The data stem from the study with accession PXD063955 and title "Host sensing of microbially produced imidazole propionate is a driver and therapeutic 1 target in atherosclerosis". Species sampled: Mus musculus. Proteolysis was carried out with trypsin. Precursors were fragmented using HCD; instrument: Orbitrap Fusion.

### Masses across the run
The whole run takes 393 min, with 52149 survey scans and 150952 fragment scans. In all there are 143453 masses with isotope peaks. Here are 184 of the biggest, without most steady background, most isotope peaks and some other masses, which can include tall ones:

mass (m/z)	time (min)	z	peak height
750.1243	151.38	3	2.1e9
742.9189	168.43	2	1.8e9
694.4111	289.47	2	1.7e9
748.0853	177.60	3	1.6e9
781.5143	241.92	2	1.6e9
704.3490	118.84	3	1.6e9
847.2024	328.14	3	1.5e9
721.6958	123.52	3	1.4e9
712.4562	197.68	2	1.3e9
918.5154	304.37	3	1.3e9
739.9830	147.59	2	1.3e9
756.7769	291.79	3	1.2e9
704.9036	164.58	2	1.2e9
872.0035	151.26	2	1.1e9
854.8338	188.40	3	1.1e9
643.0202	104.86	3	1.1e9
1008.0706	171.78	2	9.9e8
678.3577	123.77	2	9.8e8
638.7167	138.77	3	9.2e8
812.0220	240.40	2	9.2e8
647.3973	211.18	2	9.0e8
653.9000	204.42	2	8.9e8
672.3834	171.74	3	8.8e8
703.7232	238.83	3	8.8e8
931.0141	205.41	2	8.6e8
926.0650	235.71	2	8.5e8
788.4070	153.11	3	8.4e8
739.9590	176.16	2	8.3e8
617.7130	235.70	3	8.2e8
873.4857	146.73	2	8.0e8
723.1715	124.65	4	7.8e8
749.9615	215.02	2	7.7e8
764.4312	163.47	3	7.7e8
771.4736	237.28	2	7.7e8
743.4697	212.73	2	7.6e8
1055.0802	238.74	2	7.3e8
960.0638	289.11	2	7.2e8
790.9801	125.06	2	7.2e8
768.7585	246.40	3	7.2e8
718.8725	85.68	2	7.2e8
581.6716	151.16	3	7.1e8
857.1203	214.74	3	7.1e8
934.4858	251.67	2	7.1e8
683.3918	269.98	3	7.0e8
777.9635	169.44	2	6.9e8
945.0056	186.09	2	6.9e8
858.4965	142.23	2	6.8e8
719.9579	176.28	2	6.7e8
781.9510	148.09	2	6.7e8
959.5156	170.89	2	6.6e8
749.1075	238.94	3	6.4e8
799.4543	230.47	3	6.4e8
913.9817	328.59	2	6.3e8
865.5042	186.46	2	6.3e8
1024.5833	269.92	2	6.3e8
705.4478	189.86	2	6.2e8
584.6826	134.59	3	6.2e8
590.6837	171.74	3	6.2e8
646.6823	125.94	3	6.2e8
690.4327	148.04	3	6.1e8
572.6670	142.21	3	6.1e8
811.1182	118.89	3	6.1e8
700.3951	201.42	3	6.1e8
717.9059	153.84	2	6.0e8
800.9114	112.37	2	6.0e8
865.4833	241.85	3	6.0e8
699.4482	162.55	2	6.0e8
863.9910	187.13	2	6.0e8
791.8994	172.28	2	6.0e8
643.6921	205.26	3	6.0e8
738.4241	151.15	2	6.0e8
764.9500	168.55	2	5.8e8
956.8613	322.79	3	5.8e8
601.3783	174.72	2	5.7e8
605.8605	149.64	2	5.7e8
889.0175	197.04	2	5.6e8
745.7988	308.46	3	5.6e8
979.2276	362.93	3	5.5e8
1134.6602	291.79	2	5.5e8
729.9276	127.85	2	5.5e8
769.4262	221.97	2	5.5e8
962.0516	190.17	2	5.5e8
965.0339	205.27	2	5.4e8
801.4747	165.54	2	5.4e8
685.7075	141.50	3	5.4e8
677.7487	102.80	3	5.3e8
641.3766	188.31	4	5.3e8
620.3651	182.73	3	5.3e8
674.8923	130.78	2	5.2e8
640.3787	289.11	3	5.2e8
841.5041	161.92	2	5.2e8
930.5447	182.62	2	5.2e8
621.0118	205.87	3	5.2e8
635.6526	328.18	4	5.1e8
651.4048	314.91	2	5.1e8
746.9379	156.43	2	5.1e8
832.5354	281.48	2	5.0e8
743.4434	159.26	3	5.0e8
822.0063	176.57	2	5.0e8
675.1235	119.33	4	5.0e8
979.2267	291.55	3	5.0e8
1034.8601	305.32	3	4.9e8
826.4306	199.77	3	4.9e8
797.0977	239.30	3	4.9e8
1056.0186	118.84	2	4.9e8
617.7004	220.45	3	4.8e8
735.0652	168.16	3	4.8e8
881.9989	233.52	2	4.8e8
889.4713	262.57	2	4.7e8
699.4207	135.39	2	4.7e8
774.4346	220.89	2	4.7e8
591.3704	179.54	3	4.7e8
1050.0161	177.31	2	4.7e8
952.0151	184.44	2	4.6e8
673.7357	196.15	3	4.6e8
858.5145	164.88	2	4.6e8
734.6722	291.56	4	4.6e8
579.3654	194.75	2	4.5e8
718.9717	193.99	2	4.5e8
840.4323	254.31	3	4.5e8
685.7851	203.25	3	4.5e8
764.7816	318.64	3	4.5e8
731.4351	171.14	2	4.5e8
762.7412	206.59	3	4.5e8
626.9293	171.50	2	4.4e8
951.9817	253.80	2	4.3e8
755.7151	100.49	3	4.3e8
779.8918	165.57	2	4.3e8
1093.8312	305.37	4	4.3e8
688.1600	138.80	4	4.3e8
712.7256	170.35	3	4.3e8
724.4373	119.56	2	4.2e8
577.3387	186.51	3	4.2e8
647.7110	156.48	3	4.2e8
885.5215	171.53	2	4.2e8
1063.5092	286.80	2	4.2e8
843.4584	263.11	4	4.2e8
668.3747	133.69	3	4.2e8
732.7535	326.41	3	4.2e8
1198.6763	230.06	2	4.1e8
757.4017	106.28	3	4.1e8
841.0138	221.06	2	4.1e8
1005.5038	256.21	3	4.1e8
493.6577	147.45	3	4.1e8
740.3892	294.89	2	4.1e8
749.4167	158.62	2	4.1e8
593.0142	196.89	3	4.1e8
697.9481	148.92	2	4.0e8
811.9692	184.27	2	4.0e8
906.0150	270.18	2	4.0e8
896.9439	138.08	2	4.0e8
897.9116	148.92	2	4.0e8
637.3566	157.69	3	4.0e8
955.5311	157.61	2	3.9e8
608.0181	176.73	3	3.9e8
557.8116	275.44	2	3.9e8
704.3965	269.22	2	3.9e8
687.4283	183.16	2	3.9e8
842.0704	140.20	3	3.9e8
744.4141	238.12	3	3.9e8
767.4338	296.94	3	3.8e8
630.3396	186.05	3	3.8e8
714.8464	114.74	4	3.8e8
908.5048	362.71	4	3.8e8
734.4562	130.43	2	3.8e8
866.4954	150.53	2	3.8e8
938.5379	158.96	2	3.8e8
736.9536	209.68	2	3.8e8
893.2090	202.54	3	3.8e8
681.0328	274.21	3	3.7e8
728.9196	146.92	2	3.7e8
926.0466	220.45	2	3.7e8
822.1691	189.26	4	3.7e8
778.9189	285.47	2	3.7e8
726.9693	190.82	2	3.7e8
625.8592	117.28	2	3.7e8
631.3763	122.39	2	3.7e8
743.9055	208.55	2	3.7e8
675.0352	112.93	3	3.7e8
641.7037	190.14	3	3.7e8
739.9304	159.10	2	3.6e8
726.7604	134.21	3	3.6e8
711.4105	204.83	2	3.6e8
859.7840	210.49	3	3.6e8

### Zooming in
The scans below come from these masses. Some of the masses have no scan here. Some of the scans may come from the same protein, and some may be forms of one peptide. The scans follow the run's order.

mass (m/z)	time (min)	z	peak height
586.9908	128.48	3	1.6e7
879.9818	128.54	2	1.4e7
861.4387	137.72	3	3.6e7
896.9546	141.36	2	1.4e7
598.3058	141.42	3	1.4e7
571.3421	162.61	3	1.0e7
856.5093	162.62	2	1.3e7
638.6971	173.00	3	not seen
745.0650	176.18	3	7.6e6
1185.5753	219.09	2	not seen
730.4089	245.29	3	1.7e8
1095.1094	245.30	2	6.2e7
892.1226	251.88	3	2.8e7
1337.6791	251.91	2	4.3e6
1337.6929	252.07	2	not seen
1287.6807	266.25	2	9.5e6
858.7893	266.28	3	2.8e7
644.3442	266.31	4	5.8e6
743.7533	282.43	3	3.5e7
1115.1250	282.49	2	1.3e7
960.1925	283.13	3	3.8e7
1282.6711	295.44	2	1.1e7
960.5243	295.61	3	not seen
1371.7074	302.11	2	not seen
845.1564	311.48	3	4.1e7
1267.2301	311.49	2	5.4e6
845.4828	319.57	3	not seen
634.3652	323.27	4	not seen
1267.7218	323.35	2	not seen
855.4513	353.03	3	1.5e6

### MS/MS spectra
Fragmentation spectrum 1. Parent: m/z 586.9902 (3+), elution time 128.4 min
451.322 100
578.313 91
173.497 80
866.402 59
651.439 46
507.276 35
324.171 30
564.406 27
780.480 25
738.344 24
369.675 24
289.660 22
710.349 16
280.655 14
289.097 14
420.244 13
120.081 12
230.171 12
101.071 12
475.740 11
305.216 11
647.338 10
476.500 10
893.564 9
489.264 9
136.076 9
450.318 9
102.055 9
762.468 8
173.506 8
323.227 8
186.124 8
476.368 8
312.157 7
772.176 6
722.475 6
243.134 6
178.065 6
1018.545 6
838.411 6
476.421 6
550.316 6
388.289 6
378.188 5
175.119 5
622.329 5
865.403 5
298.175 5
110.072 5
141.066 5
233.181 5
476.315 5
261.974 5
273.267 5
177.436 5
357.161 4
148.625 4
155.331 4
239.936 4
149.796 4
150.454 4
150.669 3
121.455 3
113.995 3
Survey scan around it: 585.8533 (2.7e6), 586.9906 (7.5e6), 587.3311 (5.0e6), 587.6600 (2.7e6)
Suggested sequence: [TMTpro]-DSAC[Carbamidomethyl]QLESLK[TMTpro] (confident, 99%)
From: Ribonuclease inhibitor (Rnh1, Q91VI7)
Interpreted peaks:
immonium Q	101.071
immonium E	102.055
internal LE	243.134
internal C[Carbamidomethyl]Q	289.097
cleaved tag	305.216
b1	420.244
y1	451.322
b2-H2O	489.264
b2	507.276
a3	550.316
y2	564.406
b3	578.313
y3	651.439
a4	710.349
b4	738.344
y4-H2O	762.468
y4	780.480
a5	838.411
b5	866.402
y5	893.564

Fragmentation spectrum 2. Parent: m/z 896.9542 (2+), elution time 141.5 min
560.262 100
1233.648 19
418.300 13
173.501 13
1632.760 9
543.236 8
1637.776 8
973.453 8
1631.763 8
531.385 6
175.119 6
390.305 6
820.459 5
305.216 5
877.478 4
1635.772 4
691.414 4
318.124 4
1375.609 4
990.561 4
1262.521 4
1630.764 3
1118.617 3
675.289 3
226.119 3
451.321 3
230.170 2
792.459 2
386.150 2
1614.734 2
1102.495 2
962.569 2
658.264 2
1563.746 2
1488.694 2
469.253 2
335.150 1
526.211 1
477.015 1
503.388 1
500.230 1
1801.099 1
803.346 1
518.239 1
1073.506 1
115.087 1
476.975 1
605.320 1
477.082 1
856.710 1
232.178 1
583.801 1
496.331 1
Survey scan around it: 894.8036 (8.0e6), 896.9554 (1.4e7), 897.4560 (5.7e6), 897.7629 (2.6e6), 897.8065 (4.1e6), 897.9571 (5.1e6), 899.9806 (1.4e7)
Suggested sequence: [TMTpro]-LLC[Carbamidomethyl]EGLQDPQC[Carbamidomethyl]R (confident, 99%)
From: Ribonuclease inhibitor (Rnh1, Q91VI7)
Interpreted peaks:
y1	175.119
internal PQ	226.119
cleaved tag	305.216
y2-NH3	318.124
y2	335.150
internal PQC[Carbamidomethyl]	386.150
a1	390.305
b1	418.300
a2	503.388
b2	531.385
y4-NH3	543.236
y4	560.262
y5-NH3	658.264
y5	675.289
b3	691.414
a4	792.459
y6	803.346
b4	820.459
b5	877.478
a6	962.569
y8	973.453
b6	990.561
y9	1102.495
b7	1118.617
b8	1233.648
y10	1262.521
y11	1375.609

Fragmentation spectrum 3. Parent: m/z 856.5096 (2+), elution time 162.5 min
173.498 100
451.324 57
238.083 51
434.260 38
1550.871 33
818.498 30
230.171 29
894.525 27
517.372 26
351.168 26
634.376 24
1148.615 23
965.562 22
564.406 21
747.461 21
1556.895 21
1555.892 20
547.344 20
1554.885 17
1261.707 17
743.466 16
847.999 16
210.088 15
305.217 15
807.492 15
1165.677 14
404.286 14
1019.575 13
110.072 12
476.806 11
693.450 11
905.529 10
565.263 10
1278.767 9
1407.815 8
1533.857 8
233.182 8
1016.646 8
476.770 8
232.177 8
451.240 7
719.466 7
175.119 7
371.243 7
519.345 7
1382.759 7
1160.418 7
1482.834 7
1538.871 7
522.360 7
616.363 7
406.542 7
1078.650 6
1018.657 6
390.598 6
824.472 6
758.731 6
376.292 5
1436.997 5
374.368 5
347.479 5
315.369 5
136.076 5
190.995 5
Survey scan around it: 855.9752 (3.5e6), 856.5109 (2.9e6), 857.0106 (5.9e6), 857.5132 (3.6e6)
Suggested sequence: [TMTpro]-ELSLASNELK[TMTpro] (confident, 99%)
From: Ribonuclease inhibitor (Rnh1, Q91VI7)
Interpreted peaks:
cleaved tag	305.217
b1	434.260
y1	451.324
a2	519.345
b2	547.344
y2	564.406
b3-H2O	616.363
b3	634.376
y3	693.450
a4	719.466
b4	747.461
y4	807.492
b5	818.498
precursor-NH3^2+	847.999
y5	894.525
b6	905.529
y6	965.562
b7	1019.575
y7	1078.650
b8	1148.615
y8	1165.677
b9	1261.707
y9	1278.767

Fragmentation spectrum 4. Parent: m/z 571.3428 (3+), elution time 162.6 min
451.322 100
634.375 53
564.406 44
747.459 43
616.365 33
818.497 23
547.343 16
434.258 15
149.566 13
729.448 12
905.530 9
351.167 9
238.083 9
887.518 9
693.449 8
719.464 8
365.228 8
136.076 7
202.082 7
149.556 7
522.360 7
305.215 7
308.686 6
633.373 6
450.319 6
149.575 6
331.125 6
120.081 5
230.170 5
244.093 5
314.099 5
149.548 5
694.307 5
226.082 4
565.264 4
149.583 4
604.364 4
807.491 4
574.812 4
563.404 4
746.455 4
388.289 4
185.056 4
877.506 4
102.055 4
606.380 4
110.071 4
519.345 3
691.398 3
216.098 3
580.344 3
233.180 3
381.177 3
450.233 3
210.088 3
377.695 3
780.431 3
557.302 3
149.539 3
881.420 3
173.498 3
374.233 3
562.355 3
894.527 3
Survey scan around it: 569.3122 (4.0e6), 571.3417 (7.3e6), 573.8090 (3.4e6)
The same neutral mass as scan 3, in a different charge state and at about the same time. Recurring here: that scan's b4, b5, b6, y1, y2, y3, y4 and y5.
Suggested sequence: [TMTpro]-ELSLASNELK[TMTpro] (confident, 99%)
From: Ribonuclease inhibitor (Rnh1, Q91VI7)
Interpreted peaks:
immonium E	102.055
internal SN	202.082
internal NE-CO	216.098
internal NE-H2O	226.082
internal NE	244.093
cleaved tag	305.215
internal SNE	331.125
b1	434.258
y1	451.322
a2	519.345
b2	547.343
y2	564.406
a3	606.380
b3-H2O	616.365
b3	634.375
y3	693.449
a4	719.464
b4-H2O	729.448
b4	747.459
y4	807.491
b5	818.497
y5-NH3	877.506
b6-H2O	887.518
y5	894.527
b6	905.530

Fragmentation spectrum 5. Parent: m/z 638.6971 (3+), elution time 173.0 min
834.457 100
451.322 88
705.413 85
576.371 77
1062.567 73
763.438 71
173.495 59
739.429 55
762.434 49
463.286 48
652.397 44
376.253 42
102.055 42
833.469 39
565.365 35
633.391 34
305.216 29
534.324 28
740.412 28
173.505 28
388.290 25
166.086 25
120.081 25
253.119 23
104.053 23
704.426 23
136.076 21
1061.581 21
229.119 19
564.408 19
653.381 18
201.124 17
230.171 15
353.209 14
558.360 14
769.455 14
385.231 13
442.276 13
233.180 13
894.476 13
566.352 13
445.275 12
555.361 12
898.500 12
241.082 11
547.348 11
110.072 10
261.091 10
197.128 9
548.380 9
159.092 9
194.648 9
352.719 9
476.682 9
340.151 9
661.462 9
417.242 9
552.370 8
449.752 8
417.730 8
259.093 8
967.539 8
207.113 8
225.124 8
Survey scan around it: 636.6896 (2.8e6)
Suggested sequence: [TMTpro]-ASLQ[Deamidated]ELDLSSNK[TMTpro] (likely, 75%); or [TMTpro]-ASLQELDLSSNK[TMTpro] isolated at M+1 (unlikely, 25%)
Either deamidation, or the instrument picked a heavier isotope.
From: Ribonuclease inhibitor (Rnh1, Q91VI7)
Interpreted peaks under the best match:
immonium E	102.055
internal SL	201.124
internal LD	229.119
internal Q[Deamidated]E-H2O	241.082
internal Q[Deamidated]E	259.093
cleaved tag	305.216
b1	376.253
b2-H2O	445.275
y1	451.322
b2	463.286
a3	548.380
b3-H2O	558.360
y2	565.365
b3	576.371
y3	652.397
b4	705.413
y4	739.429
b5	834.457
y6	967.539
b7	1062.567

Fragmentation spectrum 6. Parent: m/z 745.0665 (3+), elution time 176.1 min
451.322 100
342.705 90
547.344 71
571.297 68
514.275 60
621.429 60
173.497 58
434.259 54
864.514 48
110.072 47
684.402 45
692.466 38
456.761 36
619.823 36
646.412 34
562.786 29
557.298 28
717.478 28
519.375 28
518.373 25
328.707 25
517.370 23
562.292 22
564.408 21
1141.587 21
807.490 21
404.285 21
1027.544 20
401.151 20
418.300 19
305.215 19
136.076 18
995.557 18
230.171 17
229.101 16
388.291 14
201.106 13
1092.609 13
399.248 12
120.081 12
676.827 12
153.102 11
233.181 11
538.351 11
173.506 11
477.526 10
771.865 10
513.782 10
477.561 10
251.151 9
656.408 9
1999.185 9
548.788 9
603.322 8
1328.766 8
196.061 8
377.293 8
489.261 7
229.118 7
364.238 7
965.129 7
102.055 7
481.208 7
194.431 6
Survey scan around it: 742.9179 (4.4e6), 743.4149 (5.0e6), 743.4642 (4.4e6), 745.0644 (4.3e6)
Suggested sequence: [TMTpro]-ELHLN[Deamidated]DNPMGDAGLK[TMTpro] (confident, 99%)
From: Ribonuclease inhibitor (Rnh1, Q91VI7)
Interpreted peaks:
immonium E	102.055
immonium H	110.072
internal PM-CO	201.106
internal PM	229.101
internal LN[Deamidated]	229.118
internal LH	251.151
cleaved tag	305.215
b3^2+	342.705
internal LHL	364.238
b4^2+	399.248
internal PMGD	401.151
b1	434.259
y1	451.322
b5^2+	456.761
internal HLN[Deamidated]D	481.208
b6^2+	514.275
b2	547.344
b7-H2O^2+	562.292
b7-NH3^2+	562.786
y2	564.408
b7^2+	571.297
b8^2+	619.823
y3	621.429
a3	656.408
b9-NH3^2+	676.827
b3	684.402
y4	692.466
y5	807.490
y6	864.514
y7	995.557
b6	1027.544
y8	1092.609
b7	1141.587

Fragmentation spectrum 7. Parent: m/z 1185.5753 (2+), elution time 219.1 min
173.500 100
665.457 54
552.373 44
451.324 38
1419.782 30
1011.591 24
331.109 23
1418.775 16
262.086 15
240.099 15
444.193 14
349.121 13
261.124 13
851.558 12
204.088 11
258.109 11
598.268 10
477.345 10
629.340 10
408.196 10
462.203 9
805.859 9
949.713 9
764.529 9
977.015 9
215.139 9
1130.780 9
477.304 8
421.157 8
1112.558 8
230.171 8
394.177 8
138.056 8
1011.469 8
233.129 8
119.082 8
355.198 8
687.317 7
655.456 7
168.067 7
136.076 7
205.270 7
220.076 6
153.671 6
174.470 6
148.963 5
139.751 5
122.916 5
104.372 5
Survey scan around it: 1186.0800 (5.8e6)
Suggested sequence: TC[Carbamidomethyl]SLTAASC[Carbamidomethyl]PYFC[Carbamidomethyl]SVLTK[TMTpro] (confident, 99%)
From: Ribonuclease inhibitor (Rnh1, Q91VI7)
Interpreted peaks:
immonium Y	136.076
internal LT	215.139
internal PY-CO	233.129
internal PY	261.124
b2	262.086
b3-H2O	331.109
b3	349.121
internal PYF	408.196
internal C[Carbamidomethyl]PY	421.157
b4-H2O	444.193
y1	451.324
b4	462.203
y2	552.373
y3	665.457
b7-H2O	687.317
y4	764.529
y5	851.558
y6	1011.591
y9	1418.775

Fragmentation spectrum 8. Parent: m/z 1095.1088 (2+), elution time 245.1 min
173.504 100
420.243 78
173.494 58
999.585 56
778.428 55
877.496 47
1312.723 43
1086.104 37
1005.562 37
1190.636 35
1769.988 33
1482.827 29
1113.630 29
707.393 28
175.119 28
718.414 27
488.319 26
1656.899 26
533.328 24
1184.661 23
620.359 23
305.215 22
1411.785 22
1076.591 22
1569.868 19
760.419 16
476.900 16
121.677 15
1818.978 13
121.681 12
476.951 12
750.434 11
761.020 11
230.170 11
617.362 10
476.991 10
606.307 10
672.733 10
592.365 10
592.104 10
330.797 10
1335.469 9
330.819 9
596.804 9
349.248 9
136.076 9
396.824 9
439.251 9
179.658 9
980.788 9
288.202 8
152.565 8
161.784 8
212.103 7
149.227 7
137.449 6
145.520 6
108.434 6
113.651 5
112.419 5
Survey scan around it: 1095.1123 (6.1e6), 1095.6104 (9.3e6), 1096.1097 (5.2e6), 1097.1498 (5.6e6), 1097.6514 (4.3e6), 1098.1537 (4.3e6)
Suggested sequence: [TMTpro]-DISSAVQANPALTELSLR (confident, 99%)
From: Ribonuclease inhibitor (Rnh1, Q91VI7)
Interpreted peaks:
y1	175.119
internal NP	212.103
y2	288.202
cleaved tag	305.215
b1	420.243
y4	488.319
b2	533.328
a3	592.365
y5	617.362
b3	620.359
b4	707.393
y6	718.414
a5	750.434
b5-H2O	760.419
b5	778.428
b6	877.496
y9	999.585
b7	1005.562
b8	1076.591
precursor-H2O^2+	1086.104
y10	1113.630
y11	1184.661
b9	1190.636
y12	1312.723
y13	1411.785
y14	1482.827
y15	1569.868
y16	1656.899
y17	1769.988

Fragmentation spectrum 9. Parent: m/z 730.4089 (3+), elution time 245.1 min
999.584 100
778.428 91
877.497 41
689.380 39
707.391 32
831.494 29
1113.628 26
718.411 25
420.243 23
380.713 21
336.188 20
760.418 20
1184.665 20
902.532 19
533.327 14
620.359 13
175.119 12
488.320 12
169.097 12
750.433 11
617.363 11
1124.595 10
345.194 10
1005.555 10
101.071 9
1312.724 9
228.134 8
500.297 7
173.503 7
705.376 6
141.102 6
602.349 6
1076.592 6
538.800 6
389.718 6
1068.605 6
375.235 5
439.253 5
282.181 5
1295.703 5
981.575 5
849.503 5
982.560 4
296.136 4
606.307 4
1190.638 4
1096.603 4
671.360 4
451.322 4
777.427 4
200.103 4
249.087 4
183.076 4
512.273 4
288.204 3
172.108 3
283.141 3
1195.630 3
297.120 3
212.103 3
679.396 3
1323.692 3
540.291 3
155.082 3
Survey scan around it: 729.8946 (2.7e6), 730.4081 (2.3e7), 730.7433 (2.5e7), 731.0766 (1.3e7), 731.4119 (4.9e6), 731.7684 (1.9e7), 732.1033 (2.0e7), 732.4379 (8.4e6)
Same neutral mass as scan 8, in a different charge state and at about the same time. Recurring here: that scan's y2, y4, y5, y6, y9, y10, y11 and y12.
Suggested sequence: [TMTpro]-DISSAVQANPALTELSLR (confident, 99%)
From: Ribonuclease inhibitor (Rnh1, Q91VI7)
Interpreted peaks:
immonium Q	101.071
internal PA-CO	141.102
internal PA	169.097
internal QA-CO	172.108
y1	175.119
internal QA	200.103
internal NP	212.103
internal VQ	228.134
internal PAL	282.181
internal ANP	283.141
y2	288.204
y3	375.235
b1	420.243
y4	488.320
y9^2+	500.297
internal PALTE	512.273
b2	533.327
b3-H2O	602.349
y5	617.363
b3	620.359
a4	679.396
b4-H2O	689.380
b4	707.391
y6	718.411
a5	750.433
b5-H2O	760.418
b5	778.428
y7	831.494
a6	849.503
b6	877.497
y8	902.532
y9-H2O	981.575
y9-NH3	982.560
y9	999.584
b7	1005.555
b8	1076.592
y10-NH3	1096.603
y10	1113.628
y11	1184.665
b9	1190.638
y12-NH3	1295.703
y12	1312.724

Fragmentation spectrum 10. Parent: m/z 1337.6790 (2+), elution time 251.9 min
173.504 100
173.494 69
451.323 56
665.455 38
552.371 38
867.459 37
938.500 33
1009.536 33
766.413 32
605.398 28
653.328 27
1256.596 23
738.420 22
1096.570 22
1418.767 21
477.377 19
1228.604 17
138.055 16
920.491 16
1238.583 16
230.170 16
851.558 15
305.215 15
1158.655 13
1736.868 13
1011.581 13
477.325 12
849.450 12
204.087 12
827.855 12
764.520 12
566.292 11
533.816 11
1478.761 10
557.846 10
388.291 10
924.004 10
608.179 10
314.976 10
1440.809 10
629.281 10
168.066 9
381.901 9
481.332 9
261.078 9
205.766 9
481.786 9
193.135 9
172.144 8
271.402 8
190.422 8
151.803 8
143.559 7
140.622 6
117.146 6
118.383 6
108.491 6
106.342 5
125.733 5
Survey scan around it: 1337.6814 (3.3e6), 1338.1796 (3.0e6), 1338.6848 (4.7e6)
Against scan 7, this peptide measures about 304.21 Da heavier. Recurring here: that scan's y1, y2, y3, y4, y5, y6 and y9. Shifted by that mass: that scan's b2 to 566.292, b3 to 653.328, b4 to 766.413.
Suggested sequence: [TMTpro]-TC[Carbamidomethyl]SLTAASC[Carbamidomethyl]PYFC[Carbamidomethyl]SVLTK[TMTpro] (confident, 99%)
From: Ribonuclease inhibitor (Rnh1, Q91VI7)
Interpreted peaks:
cleaved tag	305.215
y1	451.323
y2	552.371
b2	566.292
b3	653.328
y3	665.455
a4	738.420
y4	764.520
b4	766.413
b5-H2O	849.450
y5	851.558
b5	867.459
b6-H2O	920.491
b6	938.500
b7	1009.536
y6	1011.581
b8	1096.570
y7	1158.655
a9	1228.604
b9-H2O	1238.583
b9	1256.596
y9	1418.767
y12	1736.868

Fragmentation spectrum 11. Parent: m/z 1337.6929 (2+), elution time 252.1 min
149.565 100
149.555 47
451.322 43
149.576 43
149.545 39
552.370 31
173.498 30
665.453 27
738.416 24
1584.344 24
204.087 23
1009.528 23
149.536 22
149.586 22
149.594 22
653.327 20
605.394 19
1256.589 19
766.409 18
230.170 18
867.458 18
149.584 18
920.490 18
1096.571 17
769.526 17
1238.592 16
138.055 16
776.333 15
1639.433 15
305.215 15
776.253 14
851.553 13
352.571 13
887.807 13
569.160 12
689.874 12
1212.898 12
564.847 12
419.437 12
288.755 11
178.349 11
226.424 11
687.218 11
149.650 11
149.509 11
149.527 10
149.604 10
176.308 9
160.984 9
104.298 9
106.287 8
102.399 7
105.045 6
The same precursor as scan 10 and at about the same time. The peaks in common include that scan's b5, b7, b8, b9, y1, y2, y3 and y5.
Suggested sequence: [TMTpro]-TC[Carbamidomethyl]SLTAASC[Carbamidomethyl]PYFC[Carbamidomethyl]SVLTK[TMTpro] (probable, 90%)
From: Ribonuclease inhibitor (Rnh1, Q91VI7)
Interpreted peaks:
cleaved tag	305.215
y1	451.322
y2	552.370
b3	653.327
y3	665.453
a4	738.416
b4	766.409
y5	851.553
b5	867.458
b6-H2O	920.490
b7	1009.528
b8	1096.571
b9-H2O	1238.592
b9	1256.589

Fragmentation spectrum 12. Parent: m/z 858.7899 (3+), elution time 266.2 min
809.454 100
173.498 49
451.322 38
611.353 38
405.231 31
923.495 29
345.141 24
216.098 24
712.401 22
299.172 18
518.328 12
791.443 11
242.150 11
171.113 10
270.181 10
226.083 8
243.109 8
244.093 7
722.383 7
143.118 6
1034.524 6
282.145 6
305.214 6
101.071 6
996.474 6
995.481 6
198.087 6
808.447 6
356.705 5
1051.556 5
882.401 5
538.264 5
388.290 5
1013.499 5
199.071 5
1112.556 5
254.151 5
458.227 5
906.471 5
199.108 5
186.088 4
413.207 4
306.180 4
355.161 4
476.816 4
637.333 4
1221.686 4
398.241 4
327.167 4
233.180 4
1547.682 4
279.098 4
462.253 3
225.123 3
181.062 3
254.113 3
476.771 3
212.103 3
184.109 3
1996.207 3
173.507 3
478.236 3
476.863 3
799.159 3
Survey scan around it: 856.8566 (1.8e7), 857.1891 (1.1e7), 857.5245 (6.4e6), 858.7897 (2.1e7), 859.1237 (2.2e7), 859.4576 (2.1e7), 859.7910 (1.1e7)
Suggested sequence: TNELGDGGVGLVLQGLQNPTC[Carbamidomethyl]K[TMTpro] (confident, 99%)
From: Ribonuclease inhibitor (Rnh1, Q91VI7)
Interpreted peaks:
immonium Q	101.071
internal LG-CO	143.118
internal LG	171.113
internal NP-CO	184.109
internal QG	186.088
b2-H2O	198.087
b2-NH3	199.071
internal PT	199.108
internal NP	212.103
b2	216.098
internal NE-H2O	226.083
internal LQ	242.150
internal QN	243.109
internal NE	244.093
internal VGL	270.181
internal LQG	299.172
cleaved tag	305.214
y2^2+	306.180
b3	345.141
y3^2+	356.705
internal VLQG	398.241
y4^2+	405.231
y1	451.322
b4	458.227
y5^2+	462.253
y2	611.353
y3	712.401
y4-H2O	791.443
y4	809.454
b10-H2O	882.401
y5-NH3	906.471
y5	923.495
b11-H2O	995.481
b11-NH3	996.474
b11	1013.499
y6-NH3	1034.524
y6	1051.556
b12	1112.556

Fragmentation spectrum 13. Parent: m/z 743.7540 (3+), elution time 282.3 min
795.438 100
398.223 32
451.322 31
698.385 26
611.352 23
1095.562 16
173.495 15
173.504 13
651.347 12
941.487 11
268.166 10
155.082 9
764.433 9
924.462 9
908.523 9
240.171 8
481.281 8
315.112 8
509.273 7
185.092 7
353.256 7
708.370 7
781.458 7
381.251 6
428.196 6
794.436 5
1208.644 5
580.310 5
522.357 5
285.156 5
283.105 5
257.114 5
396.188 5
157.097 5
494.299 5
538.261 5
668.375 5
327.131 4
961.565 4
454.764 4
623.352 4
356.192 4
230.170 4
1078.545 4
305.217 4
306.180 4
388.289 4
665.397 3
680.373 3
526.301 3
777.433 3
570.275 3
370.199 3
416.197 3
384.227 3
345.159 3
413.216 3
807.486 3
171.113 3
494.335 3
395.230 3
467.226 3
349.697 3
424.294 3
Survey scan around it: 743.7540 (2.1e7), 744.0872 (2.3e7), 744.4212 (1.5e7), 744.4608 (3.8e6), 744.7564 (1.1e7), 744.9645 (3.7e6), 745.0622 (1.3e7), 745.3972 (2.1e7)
Suggested sequence: LGNAGIAALC[Carbamidomethyl]PGLLLPSC[Carbamidomethyl]K[TMTpro] (confident, 99%)
From: Ribonuclease inhibitor (Rnh1, Q91VI7)
Interpreted peaks:
internal PG	155.082
internal PS-CO	157.097
b2	171.113
internal PS	185.092
internal PGL	268.166
b3	285.156
cleaved tag	305.217
y2^2+	306.180
internal C[Carbamidomethyl]PG	315.112
internal ALC[Carbamidomethyl]	345.159
y3^2+	349.697
b4	356.192
internal PGLL	381.251
b5-NH3	396.188
y4^2+	398.223
b5	413.216
internal AALC[Carbamidomethyl]	416.197
internal LC[Carbamidomethyl]PG	428.196
y1	451.322
y5^2+	454.764
internal PGLLL	494.335
b6-NH3	509.273
b6	526.301
b7-NH3	580.310
y2	611.352
b8-NH3	651.347
b8	668.375
y3-H2O	680.373
y3	698.385
b9-NH3	764.433
y4-H2O	777.433
b9	781.458
y4	795.438
y5	908.523
b10-NH3	924.462
b10	941.487
b12-NH3	1078.545
b12	1095.562
b13	1208.644

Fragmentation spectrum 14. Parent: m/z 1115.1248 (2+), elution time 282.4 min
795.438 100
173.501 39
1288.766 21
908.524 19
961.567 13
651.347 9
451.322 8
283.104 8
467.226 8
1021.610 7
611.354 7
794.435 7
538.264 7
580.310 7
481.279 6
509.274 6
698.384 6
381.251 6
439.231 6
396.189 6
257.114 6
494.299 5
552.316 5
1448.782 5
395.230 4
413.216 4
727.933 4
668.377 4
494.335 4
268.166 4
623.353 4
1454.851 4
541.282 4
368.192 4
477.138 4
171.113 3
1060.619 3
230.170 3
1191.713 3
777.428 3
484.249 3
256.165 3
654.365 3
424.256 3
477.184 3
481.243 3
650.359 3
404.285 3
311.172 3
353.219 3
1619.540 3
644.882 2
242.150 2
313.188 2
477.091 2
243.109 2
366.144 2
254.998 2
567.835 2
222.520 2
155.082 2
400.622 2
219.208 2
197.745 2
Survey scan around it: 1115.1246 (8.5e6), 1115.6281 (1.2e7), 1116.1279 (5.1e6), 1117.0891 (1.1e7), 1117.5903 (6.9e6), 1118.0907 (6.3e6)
The same neutral mass as scan 13, in a different charge state and at about the same time. Shared peaks include that scan's b2, b5, b8, y1, y2, y3, y4 and y5.
Suggested sequence: LGNAGIAALC[Carbamidomethyl]PGLLLPSC[Carbamidomethyl]K[TMTpro] (confident, 98%)
From: Ribonuclease inhibitor (Rnh1, Q91VI7)
Interpreted peaks:
internal PG	155.082
b2	171.113
internal AGI	242.150
internal GNA	243.109
internal IAA	256.165
internal PGL	268.166
internal AGIA	313.188
internal PGLL	381.251
b5-NH3	396.189
b5	413.216
y1	451.322
internal PGLLL	494.335
b6-NH3	509.274
b7-NH3	580.310
y2	611.354
y9^2+	644.882
b8-H2O	650.359
b8-NH3	651.347
b8	668.377
y3	698.384
y4-H2O	777.428
y4	795.438
y5	908.524
y6	1021.610
y8	1191.713
y9	1288.766

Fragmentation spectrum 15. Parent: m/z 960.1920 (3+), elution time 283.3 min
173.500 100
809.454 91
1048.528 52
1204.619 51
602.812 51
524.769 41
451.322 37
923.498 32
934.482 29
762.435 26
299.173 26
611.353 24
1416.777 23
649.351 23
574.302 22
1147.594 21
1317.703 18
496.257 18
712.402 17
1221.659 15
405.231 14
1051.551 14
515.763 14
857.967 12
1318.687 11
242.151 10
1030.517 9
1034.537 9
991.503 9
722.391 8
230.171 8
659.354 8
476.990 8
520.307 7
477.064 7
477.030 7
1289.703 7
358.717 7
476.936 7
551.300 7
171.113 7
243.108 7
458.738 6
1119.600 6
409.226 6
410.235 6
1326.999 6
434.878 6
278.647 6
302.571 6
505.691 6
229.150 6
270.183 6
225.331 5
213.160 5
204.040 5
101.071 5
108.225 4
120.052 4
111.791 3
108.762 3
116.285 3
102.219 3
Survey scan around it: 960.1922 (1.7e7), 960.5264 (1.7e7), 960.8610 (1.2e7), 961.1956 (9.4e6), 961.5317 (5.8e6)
Compared with scan 12, this peptide measures about 304.21 Da heavier. Recurring here: that scan's y1, y2, y3, y4, y4^2+, y5 and y6. Shifted by that mass: that scan's b2 to 520.307, b3 to 649.351, b4 to 762.435, b11 to 1317.703, b12 to 1416.777.
Suggested sequence: [TMTpro]-TNELGDGGVGLVLQGLQNPTC[Carbamidomethyl]K[TMTpro] (confident, 99%)
From: Ribonuclease inhibitor (Rnh1, Q91VI7)
Interpreted peaks:
immonium Q	101.071
internal LG	171.113
internal LV	213.160
internal LQ	242.151
internal QN	243.108
internal VGL	270.183
internal LQG	299.173
y4^2+	405.231
y1	451.322
b2	520.307
y2	611.353
b3	649.351
y3	712.402
b4	762.435
y4	809.454
y5	923.498
b6	934.482
b7	991.503
b8-H2O	1030.517
y6-NH3	1034.537
b8	1048.528
y6	1051.551
a9	1119.600
b9	1147.594
b10	1204.619
y8	1221.659
a11	1289.703
b11	1317.703
b12	1416.777

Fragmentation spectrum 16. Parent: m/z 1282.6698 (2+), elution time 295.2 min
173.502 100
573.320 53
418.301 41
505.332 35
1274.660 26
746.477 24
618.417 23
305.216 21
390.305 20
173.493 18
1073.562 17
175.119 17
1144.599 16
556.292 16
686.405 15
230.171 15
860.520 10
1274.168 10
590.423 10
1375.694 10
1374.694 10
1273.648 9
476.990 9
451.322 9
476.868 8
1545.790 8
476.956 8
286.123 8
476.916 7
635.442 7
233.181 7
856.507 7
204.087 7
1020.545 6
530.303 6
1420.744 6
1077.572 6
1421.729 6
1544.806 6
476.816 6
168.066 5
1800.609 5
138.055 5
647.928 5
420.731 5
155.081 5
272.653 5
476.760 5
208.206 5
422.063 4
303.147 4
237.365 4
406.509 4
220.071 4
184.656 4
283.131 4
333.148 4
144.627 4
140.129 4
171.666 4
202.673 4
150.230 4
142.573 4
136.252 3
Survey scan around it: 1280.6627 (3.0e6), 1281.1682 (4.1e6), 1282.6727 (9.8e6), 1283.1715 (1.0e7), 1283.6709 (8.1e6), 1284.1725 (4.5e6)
Suggested sequence: [TMTpro]-LSLQNC[Carbamidomethyl]GLTEAGC[Carbamidomethyl]GILPGMLR (confident, 99%)
From: Ribonuclease inhibitor (Rnh1, Q91VI7)
Interpreted peaks:
internal PG	155.081
y1	175.119
internal PGM	286.123
cleaved tag	305.216
a1	390.305
b1	418.301
b2	505.332
y5-NH3	556.292
y5	573.320
a3	590.423
b3	618.417
y6	686.405
b4	746.477
y8	856.507
b5	860.520
b6	1020.545
y10	1073.562
b7	1077.572
y11	1144.599
y12	1273.648
precursor-NH3^2+	1274.168
precursor-NH3^2+ isotope	1274.660
y13	1374.694
y13 isotope	1375.694
b10	1420.744
y15	1544.806

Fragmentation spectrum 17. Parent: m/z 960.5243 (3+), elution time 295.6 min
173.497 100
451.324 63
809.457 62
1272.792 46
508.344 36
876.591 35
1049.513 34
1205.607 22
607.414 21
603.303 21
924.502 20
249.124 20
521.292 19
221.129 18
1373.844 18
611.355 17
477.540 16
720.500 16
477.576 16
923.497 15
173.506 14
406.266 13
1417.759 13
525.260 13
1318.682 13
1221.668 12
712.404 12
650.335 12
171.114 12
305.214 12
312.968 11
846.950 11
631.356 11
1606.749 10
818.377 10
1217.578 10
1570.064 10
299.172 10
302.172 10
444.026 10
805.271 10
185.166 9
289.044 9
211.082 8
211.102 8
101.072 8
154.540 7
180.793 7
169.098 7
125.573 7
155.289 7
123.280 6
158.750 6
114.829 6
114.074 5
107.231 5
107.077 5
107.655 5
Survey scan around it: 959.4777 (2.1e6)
Relative to scan 15, the neutral mass is about 1.00 Da heavier. The peaks in common include that scan's y1, y2, y3, y4, y5 and y8. Shifted by that mass: that scan's b2 to 521.292, b3 to 650.335, b8 to 1049.513, b10 to 1205.607, b11 to 1318.682.
Suggested sequence: [TMTpro]-TN[Deamidated]ELGDGGVGLVLQGLQNPTC[Carbamidomethyl]K[TMTpro] (confident, 99%)
From: Ribonuclease inhibitor (Rnh1, Q91VI7)
Interpreted peaks:
immonium Q	101.072
internal LQG	299.172
cleaved tag	305.214
b1	406.266
y1	451.324
b2	521.292
y2	611.355
b3	650.335
y3	712.404
y4	809.457
y5	923.497
b8	1049.513
b10	1205.607
y8	1221.668
b11	1318.682
b12	1417.759

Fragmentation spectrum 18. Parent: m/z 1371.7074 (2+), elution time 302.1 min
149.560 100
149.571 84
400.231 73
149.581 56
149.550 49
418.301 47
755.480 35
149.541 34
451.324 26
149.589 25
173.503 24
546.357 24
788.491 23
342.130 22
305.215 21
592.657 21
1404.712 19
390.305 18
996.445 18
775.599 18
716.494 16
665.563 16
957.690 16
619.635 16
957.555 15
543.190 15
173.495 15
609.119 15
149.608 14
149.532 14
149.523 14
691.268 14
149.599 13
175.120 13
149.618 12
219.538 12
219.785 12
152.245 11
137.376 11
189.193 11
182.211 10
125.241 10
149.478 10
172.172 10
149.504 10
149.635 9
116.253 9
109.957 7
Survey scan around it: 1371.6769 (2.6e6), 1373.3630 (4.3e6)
Suggested sequence: [TMTpro]-LQLEYC[Carbamidomethyl]NLTATSC[Carbamidomethyl]EPLASVLR (probable, 90%)
From: Ribonuclease inhibitor (Rnh1, Q91VI7)
Interpreted peaks:
y1	175.120
cleaved tag	305.215
a1	390.305
b1	418.301
b2	546.357
y7	755.480
b4	788.491
y13	1404.712

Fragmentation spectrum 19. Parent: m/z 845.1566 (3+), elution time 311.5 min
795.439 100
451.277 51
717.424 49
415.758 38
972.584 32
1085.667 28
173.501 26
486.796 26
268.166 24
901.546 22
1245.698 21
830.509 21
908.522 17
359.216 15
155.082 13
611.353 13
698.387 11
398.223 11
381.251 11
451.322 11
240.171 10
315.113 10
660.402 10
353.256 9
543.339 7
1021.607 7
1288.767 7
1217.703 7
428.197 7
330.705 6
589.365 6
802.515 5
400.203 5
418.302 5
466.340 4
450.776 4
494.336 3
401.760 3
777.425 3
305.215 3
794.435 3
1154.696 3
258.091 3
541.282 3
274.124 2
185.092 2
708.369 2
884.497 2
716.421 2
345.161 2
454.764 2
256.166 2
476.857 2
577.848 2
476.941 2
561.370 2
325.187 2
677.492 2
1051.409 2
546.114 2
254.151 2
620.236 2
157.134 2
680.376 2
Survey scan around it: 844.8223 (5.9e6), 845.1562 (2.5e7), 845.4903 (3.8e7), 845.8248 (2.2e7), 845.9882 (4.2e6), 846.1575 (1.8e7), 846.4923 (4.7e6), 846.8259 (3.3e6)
Compared with scan 13, the neutral mass is about 304.21 Da heavier. Recurring here: that scan's y1, y2, y3, y4, y4^2+, y5 and y5^2+. Moved by the same mass: scan 13's b3 to 589.365, b4 to 660.402, b5 to 717.424, b6 to 830.509, b8 to 972.584.
Suggested sequence: [TMTpro]-LGNAGIAALC[Carbamidomethyl]PGLLLPSC[Carbamidomethyl]K[TMTpro] (confident, 99%)
From: Ribonuclease inhibitor (Rnh1, Q91VI7)
Interpreted peaks:
internal PG	155.082
internal PS	185.092
internal IAA	256.166
internal C[Carbamidomethyl]P	258.091
internal PGL	268.166
internal LC[Carbamidomethyl]	274.124
cleaved tag	305.215
internal C[Carbamidomethyl]PG	315.113
internal ALC[Carbamidomethyl]	345.161
internal PGLL	381.251
y4^2+	398.223
b1	418.302
internal LC[Carbamidomethyl]PG	428.197
y1	451.322
y5^2+	454.764
internal PGLLL	494.336
a3	561.370
b3	589.365
y2	611.353
b4	660.402
y3-H2O	680.376
y3	698.387
b5	717.424
y4-H2O	777.425
y4	795.439
a6	802.515
b6	830.509
b7	901.546
y5	908.522
b8	972.584
y6	1021.607
b9	1085.667
a10	1217.703
b10	1245.698
y9	1288.767

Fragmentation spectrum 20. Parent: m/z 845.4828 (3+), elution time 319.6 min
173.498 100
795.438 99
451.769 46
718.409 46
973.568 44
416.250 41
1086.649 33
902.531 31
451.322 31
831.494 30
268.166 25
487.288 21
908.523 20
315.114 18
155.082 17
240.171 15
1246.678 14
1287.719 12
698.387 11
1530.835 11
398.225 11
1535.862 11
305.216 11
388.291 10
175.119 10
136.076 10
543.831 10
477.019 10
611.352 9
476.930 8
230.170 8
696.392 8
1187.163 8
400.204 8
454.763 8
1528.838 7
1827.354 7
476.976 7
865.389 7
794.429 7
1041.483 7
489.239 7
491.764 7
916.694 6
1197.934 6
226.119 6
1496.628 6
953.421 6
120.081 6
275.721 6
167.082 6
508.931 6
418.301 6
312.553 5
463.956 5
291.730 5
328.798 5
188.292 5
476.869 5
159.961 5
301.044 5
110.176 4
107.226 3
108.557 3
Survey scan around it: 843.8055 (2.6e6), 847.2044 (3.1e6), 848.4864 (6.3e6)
Compared with scan 19, the neutral mass is about 0.98 Da heavier. Recurring here: that scan's b1, y1, y2, y3, y4, y4^2+, y5 and y5^2+. Moved by the same mass: scan 19's b5 to 718.409, b6 to 831.494, b7 to 902.531, b8 to 973.568, b9 to 1086.649.
Suggested sequence: [TMTpro]-LGN[Deamidated]AGIAALC[Carbamidomethyl]PGLLLPSC[Carbamidomethyl]K[TMTpro] (probable, 95%)
From: Ribonuclease inhibitor (Rnh1, Q91VI7)
Interpreted peaks:
internal PG	155.082
internal PGL	268.166
cleaved tag	305.216
internal C[Carbamidomethyl]PG	315.114
y4^2+	398.225
b1	418.301
y1	451.322
y5^2+	454.763
y2	611.352
y3	698.387
b5	718.409
y4	795.438
b6	831.494
b7	902.531
y5	908.523
b8	973.568
b9	1086.649
b10	1246.678

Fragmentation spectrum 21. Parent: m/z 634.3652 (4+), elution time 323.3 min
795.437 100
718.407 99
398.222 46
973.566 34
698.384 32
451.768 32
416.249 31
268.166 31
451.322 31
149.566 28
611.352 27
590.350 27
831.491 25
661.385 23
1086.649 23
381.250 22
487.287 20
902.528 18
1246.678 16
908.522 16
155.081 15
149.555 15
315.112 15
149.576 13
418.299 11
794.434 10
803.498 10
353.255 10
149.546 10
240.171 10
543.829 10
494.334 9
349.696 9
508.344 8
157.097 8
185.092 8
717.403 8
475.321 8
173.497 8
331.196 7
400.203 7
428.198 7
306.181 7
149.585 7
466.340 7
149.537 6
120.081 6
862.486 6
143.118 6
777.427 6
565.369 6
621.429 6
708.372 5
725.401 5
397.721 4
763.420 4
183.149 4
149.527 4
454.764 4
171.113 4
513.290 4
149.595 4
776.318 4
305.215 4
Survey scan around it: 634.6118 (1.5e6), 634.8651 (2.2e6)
Same neutral mass as scan 20, in a different charge state, but 4 min later. Shared peaks include scan 20's b10, y1, y2, y3, y4, y4^2+, y5 and y5^2+.
Suggested sequence: [TMTpro]-LGN[Deamidated]AGIAALC[Carbamidomethyl]PGLLLPSC[Carbamidomethyl]K[TMTpro] (confident, 99%)
From: Ribonuclease inhibitor (Rnh1, Q91VI7)
Interpreted peaks:
internal GI-CO	143.118
internal PG	155.081
internal PS-CO	157.097
internal GI	171.113
internal PS	185.092
internal PGL	268.166
cleaved tag	305.215
y2^2+	306.181
internal C[Carbamidomethyl]PG	315.112
y3^2+	349.696
internal PGLL	381.250
y4^2+	398.222
b1	418.299
internal LC[Carbamidomethyl]PG	428.198
y1	451.322
y5^2+	454.764
b2	475.321
internal PGLLL	494.334
b3	590.350
y2	611.352
b4	661.385
y3	698.384
b5	718.407
y4-H2O	777.427
y4	795.437
a6	803.498
b6	831.491
b7	902.528
y5	908.522
b8	973.566
b9	1086.649
b10	1246.678

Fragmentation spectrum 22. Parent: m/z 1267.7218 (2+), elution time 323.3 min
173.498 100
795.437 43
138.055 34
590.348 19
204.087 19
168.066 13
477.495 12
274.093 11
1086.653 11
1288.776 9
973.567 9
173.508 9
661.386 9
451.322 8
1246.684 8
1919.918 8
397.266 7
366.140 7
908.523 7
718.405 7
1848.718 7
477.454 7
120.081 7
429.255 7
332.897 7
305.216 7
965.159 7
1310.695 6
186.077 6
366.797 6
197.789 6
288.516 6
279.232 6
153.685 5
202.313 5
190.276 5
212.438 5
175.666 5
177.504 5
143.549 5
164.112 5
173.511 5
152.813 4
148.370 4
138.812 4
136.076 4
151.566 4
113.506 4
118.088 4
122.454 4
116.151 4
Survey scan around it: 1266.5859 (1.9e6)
The same neutral mass as scan 20, in a different charge state, but 4 min later. Recurring here: scan 20's b5, b8, b9, b10, y1, y4 and y5.
Suggested sequence: [TMTpro]-LGN[Deamidated]AGIAALC[Carbamidomethyl]PGLLLPSC[Carbamidomethyl]K[TMTpro] (probable, 95%)
From: Ribonuclease inhibitor (Rnh1, Q91VI7)
Interpreted peaks:
cleaved tag	305.216
y1	451.322
b3	590.348
b4	661.386
b5	718.405
y4	795.437
y5	908.523
b8	973.567
b9	1086.653
b10	1246.684
y9	1288.776

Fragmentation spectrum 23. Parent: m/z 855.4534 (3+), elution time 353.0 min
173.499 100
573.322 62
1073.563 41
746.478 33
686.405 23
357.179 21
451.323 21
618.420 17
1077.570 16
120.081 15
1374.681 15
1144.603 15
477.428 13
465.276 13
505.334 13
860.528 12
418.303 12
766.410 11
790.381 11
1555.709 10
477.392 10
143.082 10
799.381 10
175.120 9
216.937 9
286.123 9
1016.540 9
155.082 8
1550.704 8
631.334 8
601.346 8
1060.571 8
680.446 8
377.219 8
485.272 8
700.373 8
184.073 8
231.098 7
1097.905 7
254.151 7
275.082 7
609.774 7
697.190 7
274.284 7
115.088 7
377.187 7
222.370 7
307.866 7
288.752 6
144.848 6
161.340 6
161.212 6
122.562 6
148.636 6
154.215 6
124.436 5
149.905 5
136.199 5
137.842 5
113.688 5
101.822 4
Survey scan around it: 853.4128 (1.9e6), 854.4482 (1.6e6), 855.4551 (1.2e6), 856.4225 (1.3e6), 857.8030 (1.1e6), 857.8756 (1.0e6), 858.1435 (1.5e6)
The same neutral mass as scan 16, in a different charge state, but 58 min later. Recurring here: scan 16's b5, b7, y1, y5, y6, y10, y11 and y13.
Suggested sequence: [TMTpro]-LSLQNC[Carbamidomethyl]GLTEAGC[Carbamidomethyl]GILPGMLR (confident, 99%)
From: Ribonuclease inhibitor (Rnh1, Q91VI7)
Interpreted peaks:
y1	175.120
internal GC[Carbamidomethyl]G	275.082
internal PGM	286.123
b1	418.303
b2	505.334
y5	573.322
b3	618.420
y6	686.405
b4	746.478
b5	860.528
y9	1016.540
y10	1073.563
b7	1077.570
y11	1144.603
y13	1374.681

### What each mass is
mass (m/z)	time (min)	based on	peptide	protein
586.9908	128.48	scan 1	[TMTpro]-DSAC[Carbamidomethyl]QLESLK[TMTpro]	Rnh1
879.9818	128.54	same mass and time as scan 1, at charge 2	[TMTpro]-DSAC[Carbamidomethyl]QLESLK[TMTpro]	Rnh1
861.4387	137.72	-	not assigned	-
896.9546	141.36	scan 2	[TMTpro]-LLC[Carbamidomethyl]EGLQDPQC[Carbamidomethyl]R	Rnh1
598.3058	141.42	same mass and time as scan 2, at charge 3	[TMTpro]-LLC[Carbamidomethyl]EGLQDPQC[Carbamidomethyl]R	Rnh1
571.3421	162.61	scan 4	[TMTpro]-ELSLASNELK[TMTpro]	Rnh1
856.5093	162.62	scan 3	[TMTpro]-ELSLASNELK[TMTpro]	Rnh1
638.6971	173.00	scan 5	[TMTpro]-ASLQ[Deamidated]ELDLSSNK[TMTpro] (uncertain)	Rnh1
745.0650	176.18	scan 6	[TMTpro]-ELHLN[Deamidated]DNPMGDAGLK[TMTpro]	Rnh1
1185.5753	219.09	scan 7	TC[Carbamidomethyl]SLTAASC[Carbamidomethyl]PYFC[Carbamidomethyl]SVLTK[TMTpro]	Rnh1
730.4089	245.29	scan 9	[TMTpro]-DISSAVQANPALTELSLR	Rnh1
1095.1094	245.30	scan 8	[TMTpro]-DISSAVQANPALTELSLR	Rnh1
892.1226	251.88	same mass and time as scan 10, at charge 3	[TMTpro]-TC[Carbamidomethyl]SLTAASC[Carbamidomethyl]PYFC[Carbamidomethyl]SVLTK[TMTpro]	Rnh1
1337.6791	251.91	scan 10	[TMTpro]-TC[Carbamidomethyl]SLTAASC[Carbamidomethyl]PYFC[Carbamidomethyl]SVLTK[TMTpro]	Rnh1
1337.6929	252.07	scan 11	[TMTpro]-TC[Carbamidomethyl]SLTAASC[Carbamidomethyl]PYFC[Carbamidomethyl]SVLTK[TMTpro]	Rnh1
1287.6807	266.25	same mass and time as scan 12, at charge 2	TNELGDGGVGLVLQGLQNPTC[Carbamidomethyl]K[TMTpro]	Rnh1
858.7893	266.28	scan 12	TNELGDGGVGLVLQGLQNPTC[Carbamidomethyl]K[TMTpro]	Rnh1
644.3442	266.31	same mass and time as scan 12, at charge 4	TNELGDGGVGLVLQGLQNPTC[Carbamidomethyl]K[TMTpro]	Rnh1
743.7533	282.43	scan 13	LGNAGIAALC[Carbamidomethyl]PGLLLPSC[Carbamidomethyl]K[TMTpro]	Rnh1
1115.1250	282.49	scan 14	LGNAGIAALC[Carbamidomethyl]PGLLLPSC[Carbamidomethyl]K[TMTpro]	Rnh1
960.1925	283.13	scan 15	[TMTpro]-TNELGDGGVGLVLQGLQNPTC[Carbamidomethyl]K[TMTpro]	Rnh1
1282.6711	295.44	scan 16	[TMTpro]-LSLQNC[Carbamidomethyl]GLTEAGC[Carbamidomethyl]GILPGMLR	Rnh1
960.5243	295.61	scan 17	[TMTpro]-TN[Deamidated]ELGDGGVGLVLQGLQNPTC[Carbamidomethyl]K[TMTpro]	Rnh1
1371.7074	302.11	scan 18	[TMTpro]-LQLEYC[Carbamidomethyl]NLTATSC[Carbamidomethyl]EPLASVLR	Rnh1
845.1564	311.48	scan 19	[TMTpro]-LGNAGIAALC[Carbamidomethyl]PGLLLPSC[Carbamidomethyl]K[TMTpro]	Rnh1
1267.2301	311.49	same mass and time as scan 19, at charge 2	[TMTpro]-LGNAGIAALC[Carbamidomethyl]PGLLLPSC[Carbamidomethyl]K[TMTpro]	Rnh1
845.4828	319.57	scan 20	[TMTpro]-LGN[Deamidated]AGIAALC[Carbamidomethyl]PGLLLPSC[Carbamidomethyl]K[TMTpro]	Rnh1
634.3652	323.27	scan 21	[TMTpro]-LGN[Deamidated]AGIAALC[Carbamidomethyl]PGLLLPSC[Carbamidomethyl]K[TMTpro]	Rnh1
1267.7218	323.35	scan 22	[TMTpro]-LGN[Deamidated]AGIAALC[Carbamidomethyl]PGLLLPSC[Carbamidomethyl]K[TMTpro]	Rnh1
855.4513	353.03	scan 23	[TMTpro]-LSLQNC[Carbamidomethyl]GLTEAGC[Carbamidomethyl]GILPGMLR	Rnh1

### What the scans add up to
- Scans 1, 2, 3, 4, 5, 6, 7, 8, 9, 10, 11, 12, 13, 14, 15, 16, 17, 18, 19, 20, 21, 22 and 23: 11 peptides of Ribonuclease inhibitor (Rnh1, Q91VI7). These scans cover residues 42-81, 85-105, 112-138, 142-162, 191-200, 222-252, 283-292 and 317-334 of its 456 residues.